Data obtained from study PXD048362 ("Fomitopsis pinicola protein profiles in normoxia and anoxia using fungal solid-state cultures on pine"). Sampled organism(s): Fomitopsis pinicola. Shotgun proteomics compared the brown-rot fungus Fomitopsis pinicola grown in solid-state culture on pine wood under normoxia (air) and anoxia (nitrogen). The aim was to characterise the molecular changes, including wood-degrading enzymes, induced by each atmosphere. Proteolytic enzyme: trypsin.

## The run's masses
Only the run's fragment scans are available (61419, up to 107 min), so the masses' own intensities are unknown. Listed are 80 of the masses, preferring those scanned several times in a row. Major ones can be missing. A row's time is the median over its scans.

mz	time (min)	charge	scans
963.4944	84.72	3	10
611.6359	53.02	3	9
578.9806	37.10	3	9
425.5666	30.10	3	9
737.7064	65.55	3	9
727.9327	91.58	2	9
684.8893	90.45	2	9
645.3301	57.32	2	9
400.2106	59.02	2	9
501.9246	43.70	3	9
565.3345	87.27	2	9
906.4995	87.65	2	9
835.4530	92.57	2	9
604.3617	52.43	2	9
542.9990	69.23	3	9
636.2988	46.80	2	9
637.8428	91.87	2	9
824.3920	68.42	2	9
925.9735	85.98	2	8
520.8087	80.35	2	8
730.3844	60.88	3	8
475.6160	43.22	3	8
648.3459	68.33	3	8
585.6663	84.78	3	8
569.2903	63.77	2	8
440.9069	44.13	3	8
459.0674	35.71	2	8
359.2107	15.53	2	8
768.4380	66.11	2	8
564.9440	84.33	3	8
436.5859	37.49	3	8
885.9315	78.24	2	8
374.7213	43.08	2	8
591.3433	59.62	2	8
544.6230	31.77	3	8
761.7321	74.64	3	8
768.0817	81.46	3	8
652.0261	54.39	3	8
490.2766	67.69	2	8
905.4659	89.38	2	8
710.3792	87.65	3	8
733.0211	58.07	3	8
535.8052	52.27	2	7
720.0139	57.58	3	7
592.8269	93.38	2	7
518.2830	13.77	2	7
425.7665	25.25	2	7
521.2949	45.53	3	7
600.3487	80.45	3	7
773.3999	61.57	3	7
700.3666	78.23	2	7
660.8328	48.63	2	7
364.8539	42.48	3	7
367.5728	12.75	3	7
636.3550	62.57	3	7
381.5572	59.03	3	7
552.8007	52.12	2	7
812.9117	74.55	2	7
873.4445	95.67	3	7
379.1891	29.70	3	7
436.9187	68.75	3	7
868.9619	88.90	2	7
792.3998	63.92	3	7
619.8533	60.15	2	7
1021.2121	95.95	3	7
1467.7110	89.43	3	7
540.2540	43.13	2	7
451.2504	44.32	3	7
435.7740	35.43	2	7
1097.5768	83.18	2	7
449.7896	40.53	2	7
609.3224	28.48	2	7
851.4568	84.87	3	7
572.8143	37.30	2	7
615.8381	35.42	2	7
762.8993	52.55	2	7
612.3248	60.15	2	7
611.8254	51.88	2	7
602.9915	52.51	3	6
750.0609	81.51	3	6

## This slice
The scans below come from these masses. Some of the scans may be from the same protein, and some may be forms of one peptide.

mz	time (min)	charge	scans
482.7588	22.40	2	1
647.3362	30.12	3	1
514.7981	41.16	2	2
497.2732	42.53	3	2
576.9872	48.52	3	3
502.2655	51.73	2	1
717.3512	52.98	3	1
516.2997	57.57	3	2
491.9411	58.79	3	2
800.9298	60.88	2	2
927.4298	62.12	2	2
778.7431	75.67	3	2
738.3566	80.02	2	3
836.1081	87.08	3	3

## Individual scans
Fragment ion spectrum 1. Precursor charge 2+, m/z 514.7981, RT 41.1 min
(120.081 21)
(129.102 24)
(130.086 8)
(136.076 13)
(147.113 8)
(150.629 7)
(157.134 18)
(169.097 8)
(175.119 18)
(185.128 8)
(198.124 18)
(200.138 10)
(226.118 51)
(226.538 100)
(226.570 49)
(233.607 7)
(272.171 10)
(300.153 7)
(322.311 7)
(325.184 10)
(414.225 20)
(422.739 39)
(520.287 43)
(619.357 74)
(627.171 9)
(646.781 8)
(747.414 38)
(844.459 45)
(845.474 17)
Labelled peaks:
y1	175.119
y2	272.171
y4	520.287
y5	619.357
y6	747.414
y7	844.459
y7^2+	422.739
b2	185.128
y7-NH3^2+	414.225
a2	157.134
int AP	169.097
int PQ-CO	198.124
int PQ	226.118
int PQV	325.184
imm. F	120.081
Proposed peptides: {"IAPQVFTPR": "very strong, 99%"}
Source protein: Argonaute-like protein (FOMPIDRAFT_1058570, S8FRA0, Fomitopsis schrenkii)

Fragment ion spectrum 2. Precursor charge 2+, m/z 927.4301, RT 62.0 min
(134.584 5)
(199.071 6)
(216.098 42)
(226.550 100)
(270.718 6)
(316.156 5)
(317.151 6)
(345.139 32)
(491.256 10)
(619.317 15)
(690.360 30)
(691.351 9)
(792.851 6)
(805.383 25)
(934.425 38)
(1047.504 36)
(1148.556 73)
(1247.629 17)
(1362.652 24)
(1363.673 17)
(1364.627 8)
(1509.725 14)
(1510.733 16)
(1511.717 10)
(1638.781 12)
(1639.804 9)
Labelled peaks:
y5	491.256
y7	619.317
y8	690.360
y9	805.383
y10	934.425
y11	1047.504
y12	1148.556
y13	1247.629
y14	1362.652
y15	1509.725
y16	1638.781
b2	216.098
b3	345.139
y3-NH3	316.156
b2-NH3	199.071
a3	317.151
y15 M+1	1510.733
Proposed peptides: {"SQEFDVTLEDAGASATGR": "very strong, 99%"}
Source protein: Argonaute-like protein (FOMPIDRAFT_1058570, S8FRA0, Fomitopsis schrenkii)

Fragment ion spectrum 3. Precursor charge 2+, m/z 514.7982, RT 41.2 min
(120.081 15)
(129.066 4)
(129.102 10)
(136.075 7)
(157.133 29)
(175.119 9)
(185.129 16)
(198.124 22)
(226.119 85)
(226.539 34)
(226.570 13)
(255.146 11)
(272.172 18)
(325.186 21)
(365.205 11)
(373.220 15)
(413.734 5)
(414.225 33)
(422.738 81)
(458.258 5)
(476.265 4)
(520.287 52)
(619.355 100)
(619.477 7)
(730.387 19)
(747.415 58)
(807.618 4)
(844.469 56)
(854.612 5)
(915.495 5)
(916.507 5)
Same precursor as scan 1 and at about the same time. Shared peaks include scan 1's b2, y1, y2, y4, y5, y6, y7 and y7^2+.
Labelled peaks:
y1	175.119
y2	272.172
y3	373.220
y4	520.287
y5	619.355
y6	747.415
y7	844.469
y7^2+	422.738
y8^2+	458.258
b2	185.129
y2-NH3	255.146
y6-NH3	730.387
y6-H2O^2+	365.205
y7-H2O^2+	413.734
y7-NH3^2+	414.225
a2	157.133
int PQ-CO	198.124
int PQ	226.119
int PQV	325.186
imm. F	120.081
Proposed peptides: {"IAPQVFTPR": "very strong, 99%"}
Source protein: Argonaute-like protein (FOMPIDRAFT_1058570, S8FRA0, Fomitopsis schrenkii)

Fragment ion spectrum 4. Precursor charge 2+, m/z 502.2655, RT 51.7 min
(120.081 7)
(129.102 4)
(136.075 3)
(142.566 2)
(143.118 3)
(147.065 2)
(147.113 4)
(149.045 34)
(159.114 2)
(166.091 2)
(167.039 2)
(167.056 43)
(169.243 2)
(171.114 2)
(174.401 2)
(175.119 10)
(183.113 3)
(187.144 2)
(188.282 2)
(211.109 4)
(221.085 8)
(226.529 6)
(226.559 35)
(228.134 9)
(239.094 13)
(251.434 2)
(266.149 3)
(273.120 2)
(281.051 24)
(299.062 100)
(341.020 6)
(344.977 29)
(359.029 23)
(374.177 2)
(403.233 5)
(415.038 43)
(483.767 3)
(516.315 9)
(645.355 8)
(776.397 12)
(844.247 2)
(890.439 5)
Labelled peaks:
y1	175.119
y3	403.233
y4	516.315
y5	645.355
y6	776.397
y7	890.439
b2	228.134
y2-NH3	273.120
b2-NH3	211.109
Proposed peptides: {"LNMEIIDR": "strong, 90%"}
Source protein: Argonaute-like protein (FOMPIDRAFT_1058570, S8FRA0, Fomitopsis schrenkii)

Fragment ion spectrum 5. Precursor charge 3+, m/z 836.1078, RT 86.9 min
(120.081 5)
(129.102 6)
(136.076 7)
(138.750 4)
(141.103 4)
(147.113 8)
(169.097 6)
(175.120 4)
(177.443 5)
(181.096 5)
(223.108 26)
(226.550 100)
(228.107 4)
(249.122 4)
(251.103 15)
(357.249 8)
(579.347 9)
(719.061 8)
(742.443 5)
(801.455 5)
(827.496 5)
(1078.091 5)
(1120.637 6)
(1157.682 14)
Labelled peaks:
y1	147.113
y3	357.249
y10	1157.682
y10^2+	579.347
y20^2+	1078.091
y20^3+	719.061
b2	251.103
y1-H2O	129.102
y7-H2O	827.496
a2	223.108
imm. F	120.081
imm. Y	136.076
Proposed peptides: {"SYTPATNTTSPLDPSKFIDLPLK": "weak, 60%"}
Source protein: cytochrome-b5 reductase (FOMPIDRAFT_161535, S8E7L5, Fomitopsis schrenkii), if the peptide is right

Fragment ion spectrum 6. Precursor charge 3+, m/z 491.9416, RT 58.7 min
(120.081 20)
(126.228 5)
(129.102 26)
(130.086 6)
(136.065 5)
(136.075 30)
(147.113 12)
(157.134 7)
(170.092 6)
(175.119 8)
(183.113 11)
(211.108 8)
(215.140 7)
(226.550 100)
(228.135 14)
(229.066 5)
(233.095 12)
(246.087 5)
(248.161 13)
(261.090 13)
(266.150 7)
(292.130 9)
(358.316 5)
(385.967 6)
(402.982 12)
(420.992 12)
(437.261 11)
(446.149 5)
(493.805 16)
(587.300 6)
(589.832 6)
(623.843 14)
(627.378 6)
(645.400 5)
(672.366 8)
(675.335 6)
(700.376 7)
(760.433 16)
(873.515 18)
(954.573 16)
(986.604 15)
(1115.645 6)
Relative to scan 4, this peptide measures about 470.29 Da heavier. Shared peaks include that scan's b2. Shifted by that mass: scan 4's y1 to 645.400 (y5 here), y3 to 873.515 (y7 here), y4 to 986.604 (y8 here), y5 to 1115.645 (y9 here).
Labelled peaks:
y1	147.113
y2	248.161
y5	645.400
y6	760.433
y7	873.515
y7^2+	437.261
y8	986.604
y8^2+	493.805
y9	1115.645
y10^2+	623.843
b2	228.135
y1-H2O	129.102
y1-NH3	130.086
b2-NH3	211.108
Proposed peptides: {"LNMEIIDRLQTK": "very strong, 99%"}
Source protein: Argonaute-like protein (FOMPIDRAFT_1058570, S8FRA0, Fomitopsis schrenkii)

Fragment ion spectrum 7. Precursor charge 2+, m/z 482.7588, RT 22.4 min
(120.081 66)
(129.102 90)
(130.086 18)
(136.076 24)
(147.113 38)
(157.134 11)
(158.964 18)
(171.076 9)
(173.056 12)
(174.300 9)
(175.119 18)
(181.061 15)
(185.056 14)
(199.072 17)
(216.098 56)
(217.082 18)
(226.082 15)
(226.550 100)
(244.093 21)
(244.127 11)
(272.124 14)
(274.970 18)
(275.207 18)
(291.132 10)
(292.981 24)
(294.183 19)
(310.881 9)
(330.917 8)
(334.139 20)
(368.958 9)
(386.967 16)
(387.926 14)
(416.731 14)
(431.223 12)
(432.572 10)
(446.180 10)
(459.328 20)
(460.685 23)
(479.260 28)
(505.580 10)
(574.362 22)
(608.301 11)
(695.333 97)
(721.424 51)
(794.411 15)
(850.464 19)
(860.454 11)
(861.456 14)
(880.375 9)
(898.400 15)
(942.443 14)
Labelled peaks:
y1	147.113
y2	275.207
y4	459.328
y5	574.362
y6	721.424
y7	850.464
b2	244.093
y1-H2O	129.102
y1-NH3	130.086
y7-H2O^2+	416.731
b2-H2O	226.082
a2	216.098
int FDA	334.139
imm. F	120.081
Proposed peptides: {"NEFDALKK": "very strong, 99%"}
Source protein: cytochrome-b5 reductase (FOMPIDRAFT_161535, S8E7L5, Fomitopsis schrenkii)
Probable second peptide in the scan: DGVSEGQFK (2+), giving b2 173.056, b3 272.124, y2 294.183, y4 479.260, y5 608.301, y6 695.333

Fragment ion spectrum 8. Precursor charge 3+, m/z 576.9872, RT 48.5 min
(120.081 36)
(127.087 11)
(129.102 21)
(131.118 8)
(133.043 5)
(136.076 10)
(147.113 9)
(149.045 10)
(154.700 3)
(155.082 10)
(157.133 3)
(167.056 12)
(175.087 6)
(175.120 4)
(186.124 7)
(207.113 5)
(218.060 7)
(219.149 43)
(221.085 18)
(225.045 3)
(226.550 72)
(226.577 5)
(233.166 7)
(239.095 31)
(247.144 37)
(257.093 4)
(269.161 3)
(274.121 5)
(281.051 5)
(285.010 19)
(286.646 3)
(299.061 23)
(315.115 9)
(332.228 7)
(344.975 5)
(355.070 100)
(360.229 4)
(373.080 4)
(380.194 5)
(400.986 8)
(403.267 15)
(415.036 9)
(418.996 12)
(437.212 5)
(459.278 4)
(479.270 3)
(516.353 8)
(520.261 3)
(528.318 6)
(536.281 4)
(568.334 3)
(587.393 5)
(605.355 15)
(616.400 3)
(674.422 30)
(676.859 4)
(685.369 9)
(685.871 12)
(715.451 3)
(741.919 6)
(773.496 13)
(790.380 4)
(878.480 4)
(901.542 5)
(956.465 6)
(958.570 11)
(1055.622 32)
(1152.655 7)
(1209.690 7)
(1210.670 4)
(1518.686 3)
Labelled peaks:
y1	147.113
y3	332.228
y4	403.267
y5	516.353
y6	587.393
y7	674.422
y8	773.496
y9	901.542
y10	958.570
y11	1055.622
y11^2+	528.318
y12	1152.655
y13	1209.690
y13^2+	605.355
y14^2+	685.369
y15^2+	741.919
b2	247.144
b3	360.229
b4	520.261
b9	956.465
y1-H2O	129.102
y12-NH3^2+	568.334
y14-NH3^2+	676.859
a2	219.149
int C(cam)GP	315.115
int PPGQ	380.194
imm. F	120.081
imm. C(cam)	133.043
y14^2+ M+1	685.871
Proposed peptides: {"VFIC(cam)GPPGQVSAIAGKK": "very strong, 99%"}
Source protein: cytochrome-b5 reductase (FOMPIDRAFT_161535, S8E7L5, Fomitopsis schrenkii)

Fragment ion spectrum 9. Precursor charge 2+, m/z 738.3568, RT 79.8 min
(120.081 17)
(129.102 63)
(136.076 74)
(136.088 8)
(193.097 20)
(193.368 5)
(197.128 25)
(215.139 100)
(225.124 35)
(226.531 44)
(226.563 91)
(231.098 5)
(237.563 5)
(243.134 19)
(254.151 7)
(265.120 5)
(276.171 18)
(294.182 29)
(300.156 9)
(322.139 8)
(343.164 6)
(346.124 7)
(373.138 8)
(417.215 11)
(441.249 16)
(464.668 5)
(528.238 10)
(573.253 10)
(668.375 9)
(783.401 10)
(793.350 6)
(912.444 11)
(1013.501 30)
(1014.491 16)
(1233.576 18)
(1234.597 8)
Labelled peaks:
y2	294.182
y3	441.249
y5	668.375
y6	783.401
y7	912.444
y8	1013.501
y10	1233.576
b2	243.134
b3	300.156
y2-H2O	276.171
b2-H2O	225.124
a2	215.139
int TE	231.098
int YT	265.120
int GYT	322.139
int TED	346.124
imm. F	120.081
imm. Y	136.076
Proposed peptides: {"ELGYTEDQVFKF": "very strong, 99%"}
Source protein: cytochrome-b5 reductase (FOMPIDRAFT_161535, S8E7L5, Fomitopsis schrenkii)

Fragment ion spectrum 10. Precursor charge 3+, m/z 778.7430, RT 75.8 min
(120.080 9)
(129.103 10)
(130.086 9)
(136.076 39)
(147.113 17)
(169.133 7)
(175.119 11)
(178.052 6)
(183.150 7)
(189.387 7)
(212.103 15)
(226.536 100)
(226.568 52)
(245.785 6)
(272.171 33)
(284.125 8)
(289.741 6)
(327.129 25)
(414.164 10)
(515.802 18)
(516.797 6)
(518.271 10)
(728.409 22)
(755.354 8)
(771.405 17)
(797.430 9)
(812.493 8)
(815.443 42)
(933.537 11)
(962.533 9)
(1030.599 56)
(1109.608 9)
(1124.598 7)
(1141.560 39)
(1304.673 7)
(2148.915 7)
Labelled peaks:
y1	147.113
y8	933.537
y9	1030.599
y9^2+	515.802
b4	518.271
b6	728.409
b7	815.443
b10	1141.560
y1-H2O	129.103
y1-NH3	130.086
b7-H2O	797.430
int PN	212.103
int PGE	284.125
int PND	327.129
int SPND	414.164
imm. F	120.080
imm. Y	136.076
Proposed peptides: {"RPYTPISPNDYPGEVQFLIK": "strong, 90%"}
Source protein: cytochrome-b5 reductase (FOMPIDRAFT_161535, S8E7L5, Fomitopsis schrenkii)

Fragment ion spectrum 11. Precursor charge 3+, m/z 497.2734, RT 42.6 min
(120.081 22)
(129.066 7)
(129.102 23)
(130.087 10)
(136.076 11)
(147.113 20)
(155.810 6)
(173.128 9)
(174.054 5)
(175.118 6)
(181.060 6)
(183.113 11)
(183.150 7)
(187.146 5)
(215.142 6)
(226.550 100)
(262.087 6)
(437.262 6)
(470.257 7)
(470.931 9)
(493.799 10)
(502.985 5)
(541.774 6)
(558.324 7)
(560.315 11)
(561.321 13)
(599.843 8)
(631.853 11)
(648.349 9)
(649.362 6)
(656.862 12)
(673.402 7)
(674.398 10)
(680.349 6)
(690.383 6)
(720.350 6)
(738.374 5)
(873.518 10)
Against scan 6, the neutral mass is about 16.00 Da heavier. Shared peaks include scan 6's y1, y7, y7^2+ and y8^2+. Shifted by that mass, divided by the ion's charge: that scan's y10^2+ to 631.853.
Labelled peaks:
y1	147.113
y7	873.518
y7^2+	437.262
y8^2+	493.799
y9^2+	558.324
y10^2+	631.853
y1-H2O	129.102
y1-NH3	130.087
y10-CH4SO^2+	599.843
y11-NH3^2+	680.349
Proposed peptides: {"LNM(ox)EIIDRLQTK": "strong, 90%"}
Source protein: Argonaute-like protein (FOMPIDRAFT_1058570, S8FRA0, Fomitopsis schrenkii)

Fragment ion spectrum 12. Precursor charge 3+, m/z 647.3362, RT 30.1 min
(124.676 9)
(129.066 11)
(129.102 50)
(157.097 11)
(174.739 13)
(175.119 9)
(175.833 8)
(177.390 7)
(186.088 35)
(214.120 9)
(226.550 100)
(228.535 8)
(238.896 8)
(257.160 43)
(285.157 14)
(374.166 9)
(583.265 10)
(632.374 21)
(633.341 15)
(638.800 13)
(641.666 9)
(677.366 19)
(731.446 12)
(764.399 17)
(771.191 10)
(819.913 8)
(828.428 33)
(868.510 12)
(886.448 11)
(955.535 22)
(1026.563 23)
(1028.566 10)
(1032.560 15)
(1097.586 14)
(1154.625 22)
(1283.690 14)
Labelled peaks:
y1	175.119
y6	632.374
y7	731.446
y8	868.510
y9	955.535
y10	1026.563
y12	1154.625
y14^2+	677.366
y16^2+	764.399
y18^2+	828.428
b2	129.066
b3	186.088
b4	285.157
y2-NH3	257.160
y18-NH3^2+	819.913
parent-NH3^3+	641.666
int GV-CO	129.102
int GV	157.097
int GVG	214.120
int SSAQ	374.166
Proposed peptides: {"GAGVGASSAQGAASHVTTVGVR": "very strong, 99%"}
Source protein: Argonaute-like protein (FOMPIDRAFT_1058570, S8FRA0, Fomitopsis schrenkii)

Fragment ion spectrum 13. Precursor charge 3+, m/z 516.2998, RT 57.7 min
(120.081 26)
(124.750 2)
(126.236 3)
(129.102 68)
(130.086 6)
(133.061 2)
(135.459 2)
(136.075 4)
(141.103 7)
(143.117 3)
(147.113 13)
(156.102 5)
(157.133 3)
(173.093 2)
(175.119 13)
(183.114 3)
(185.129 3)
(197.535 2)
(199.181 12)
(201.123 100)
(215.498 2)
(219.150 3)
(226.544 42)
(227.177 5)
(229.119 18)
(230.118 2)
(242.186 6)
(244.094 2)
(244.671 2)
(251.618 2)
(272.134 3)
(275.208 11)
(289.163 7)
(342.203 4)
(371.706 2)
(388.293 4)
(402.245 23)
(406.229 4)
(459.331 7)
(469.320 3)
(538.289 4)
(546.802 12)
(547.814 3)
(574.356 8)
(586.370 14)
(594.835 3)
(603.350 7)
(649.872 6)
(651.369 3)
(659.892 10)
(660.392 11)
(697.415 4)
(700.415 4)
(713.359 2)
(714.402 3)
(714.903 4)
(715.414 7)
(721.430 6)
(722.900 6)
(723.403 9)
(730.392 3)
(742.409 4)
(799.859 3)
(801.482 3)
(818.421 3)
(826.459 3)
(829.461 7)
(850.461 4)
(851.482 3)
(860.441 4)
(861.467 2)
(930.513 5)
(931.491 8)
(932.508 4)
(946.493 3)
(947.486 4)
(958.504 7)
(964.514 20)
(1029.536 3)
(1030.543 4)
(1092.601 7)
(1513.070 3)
Against scan 7, the neutral mass is about 582.37 Da heavier. Recurring here: scan 7's y1, y2, y4, y5, y6 and y7. Moved by the same mass: that scan's b2 to 826.459 (b7 here).
Labelled peaks:
y1	147.113
y2	275.208
y3	388.293
y4	459.331
y5	574.356
y6	721.430
y7	850.461
y8	964.514
y9	1092.601
y9^2+	546.802
y10^2+	603.350
y11^2+	659.892
b2	229.119
b3	342.203
b7	826.459
y1-H2O	129.102
y1-NH3	130.086
y8-H2O	946.493
y8-NH3	947.486
y9-NH3^2+	538.289
y10-NH3^2+	594.835
y11-NH3^2+	651.369
a2	201.123
int AL-CO	157.133
int AL	185.129
int IL-CO	199.181
int IL	227.177
int LK	242.186
int NE	244.094
imm. F	120.081
y11^2+ M+1	660.392
Proposed peptides: {"DILLKNEFDALKK": "very strong, 99%"}
Source protein: cytochrome-b5 reductase (FOMPIDRAFT_161535, S8E7L5, Fomitopsis schrenkii)

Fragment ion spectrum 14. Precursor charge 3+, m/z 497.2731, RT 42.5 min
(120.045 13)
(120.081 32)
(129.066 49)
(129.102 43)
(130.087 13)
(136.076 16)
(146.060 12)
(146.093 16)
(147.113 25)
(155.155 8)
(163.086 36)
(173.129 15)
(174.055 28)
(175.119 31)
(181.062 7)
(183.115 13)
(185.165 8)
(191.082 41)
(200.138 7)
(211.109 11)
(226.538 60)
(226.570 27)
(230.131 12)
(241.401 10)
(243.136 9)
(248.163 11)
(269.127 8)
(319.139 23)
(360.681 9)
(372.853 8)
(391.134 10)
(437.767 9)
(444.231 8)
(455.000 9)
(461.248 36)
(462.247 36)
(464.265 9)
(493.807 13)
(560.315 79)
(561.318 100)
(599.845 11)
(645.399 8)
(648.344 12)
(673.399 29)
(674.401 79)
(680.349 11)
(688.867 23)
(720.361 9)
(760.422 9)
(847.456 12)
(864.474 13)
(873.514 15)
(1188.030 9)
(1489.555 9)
Same precursor as scan 11 and at about the same time. The peaks in common include that scan's y1, y7 and y8^2+.
Labelled peaks:
y1	147.113
y2	248.163
y5	645.399
y6	760.422
y7	873.514
y8^2+	493.807
y11^2+	688.867
y1-H2O	129.102
y1-NH3	130.087
y11-NH3^2+	680.349
b2-NH3	211.109
a2	200.138
Proposed peptides: {"LNM(ox)EIIDRLQTK": "strong, 90%"}
Source protein: Argonaute-like protein (FOMPIDRAFT_1058570, S8FRA0, Fomitopsis schrenkii)

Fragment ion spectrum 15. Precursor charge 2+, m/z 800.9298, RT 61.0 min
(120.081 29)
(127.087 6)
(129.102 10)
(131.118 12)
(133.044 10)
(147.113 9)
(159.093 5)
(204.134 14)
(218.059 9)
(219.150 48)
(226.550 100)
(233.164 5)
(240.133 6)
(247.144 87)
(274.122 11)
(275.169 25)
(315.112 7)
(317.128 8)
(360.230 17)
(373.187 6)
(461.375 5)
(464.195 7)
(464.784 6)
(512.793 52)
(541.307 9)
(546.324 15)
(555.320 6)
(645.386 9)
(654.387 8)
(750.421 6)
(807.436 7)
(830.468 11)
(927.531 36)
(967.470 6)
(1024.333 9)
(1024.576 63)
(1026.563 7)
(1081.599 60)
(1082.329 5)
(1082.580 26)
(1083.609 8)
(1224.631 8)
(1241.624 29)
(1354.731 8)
Compared with scan 8, the neutral mass is about 128.09 Da lighter. Shared peaks include that scan's b2, b3 and y1. Moved by the same mass: that scan's y3 to 204.134 (y2 here), y4 to 275.169 (y3 here), y7 to 546.324 (y6 here), y8 to 645.386 (y7 here), y10 to 830.468 (y9 here).
Labelled peaks:
y1	147.113
y2	204.134
y3	275.169
y6	546.324
y7	645.386
y9	830.468
y10	927.531
y11	1024.576
y11^2+	512.793
y12	1081.599
y12^2+	541.307
y13	1241.624
y14	1354.731
b2	247.144
b3	360.230
y1-H2O	129.102
a2	219.150
int C(cam)G	218.059
int IC(cam)	274.122
int C(cam)GP	315.112
imm. F	120.081
imm. C(cam)	133.044
Proposed peptides: {"VFIC(cam)GPPGQVSAIAGK": "very strong, 99%"}
Source protein: cytochrome-b5 reductase (FOMPIDRAFT_161535, S8E7L5, Fomitopsis schrenkii)

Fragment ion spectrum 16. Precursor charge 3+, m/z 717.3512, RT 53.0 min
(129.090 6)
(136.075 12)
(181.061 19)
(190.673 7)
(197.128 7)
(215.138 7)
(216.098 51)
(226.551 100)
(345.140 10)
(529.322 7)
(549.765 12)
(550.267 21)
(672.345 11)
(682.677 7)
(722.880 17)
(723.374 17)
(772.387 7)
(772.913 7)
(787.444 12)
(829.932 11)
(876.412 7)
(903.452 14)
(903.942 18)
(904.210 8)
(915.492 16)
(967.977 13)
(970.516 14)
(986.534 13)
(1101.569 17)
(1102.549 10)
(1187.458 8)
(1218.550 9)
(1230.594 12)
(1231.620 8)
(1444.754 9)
Compared with scan 2, this peptide measures about 296.19 Da heavier. Recurring here: that scan's b2 and b3. Moved by the same mass: that scan's y5 to 787.444 (y8 here), y7 to 915.492 (y10 here), y8 to 986.534 (y11 here), y9 to 1101.569 (y12 here), y10 to 1230.594 (y13 here).
Labelled peaks:
y8	787.444
y10	915.492
y11	986.534
y12	1101.569
y13	1230.594
y14^2+	672.345
y15	1444.754
y15^2+	722.880
y17^2+	829.932
y18^2+	903.452
y19^2+	967.977
b2	216.098
b3	345.140
Proposed peptides: {"SQEFDVTLEDAGASATGRAPK": "very strong, 99%"}
Source protein: Argonaute-like protein (FOMPIDRAFT_1058570, S8FRA0, Fomitopsis schrenkii)

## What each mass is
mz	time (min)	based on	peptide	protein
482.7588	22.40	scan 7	NEFDALKK	cytochrome-b5 reductase (S8E7L5)
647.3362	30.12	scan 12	GAGVGASSAQGAASHVTTVGVR	Argonaute-like protein (S8FRA0)
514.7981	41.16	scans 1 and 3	IAPQVFTPR	Argonaute-like protein (S8FRA0)
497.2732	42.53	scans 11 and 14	LNM(ox)EIIDRLQTK	Argonaute-like protein (S8FRA0)
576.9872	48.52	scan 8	VFIC(cam)GPPGQVSAIAGKK	cytochrome-b5 reductase (S8E7L5)
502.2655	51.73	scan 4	LNMEIIDR	Argonaute-like protein (S8FRA0)
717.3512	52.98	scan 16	SQEFDVTLEDAGASATGRAPK	Argonaute-like protein (S8FRA0)
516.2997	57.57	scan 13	DILLKNEFDALKK	cytochrome-b5 reductase (S8E7L5)
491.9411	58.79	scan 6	LNMEIIDRLQTK	Argonaute-like protein (S8FRA0)
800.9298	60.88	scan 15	VFIC(cam)GPPGQVSAIAGK	cytochrome-b5 reductase (S8E7L5)
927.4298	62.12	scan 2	SQEFDVTLEDAGASATGR	Argonaute-like protein (S8FRA0)
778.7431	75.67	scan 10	RPYTPISPNDYPGEVQFLIK	cytochrome-b5 reductase (S8E7L5)
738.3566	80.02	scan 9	ELGYTEDQVFKF	cytochrome-b5 reductase (S8E7L5)
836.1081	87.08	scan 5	SYTPATNTTSPLDPSKFIDLPLK (uncertain)	cytochrome-b5 reductase (S8E7L5), if the peptide is right

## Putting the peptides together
- Scans 1, 2, 3, 4, 6, 11, 12, 14 and 16: 6 peptides of Argonaute-like protein (FOMPIDRAFT_1058570, S8FRA0, Fomitopsis schrenkii). These scans cover residues 37-58, 103-123 and 145-165 of its 913 residues.
- Scans 7, 8, 9, 10, 13 and 15: 6 peptides of cytochrome-b5 reductase (FOMPIDRAFT_161535, S8E7L5, Fomitopsis schrenkii). These scans cover residues 148-167, 246-258, 304-320 and 334-345 of its 345 residues. Scan 5 may belong here too.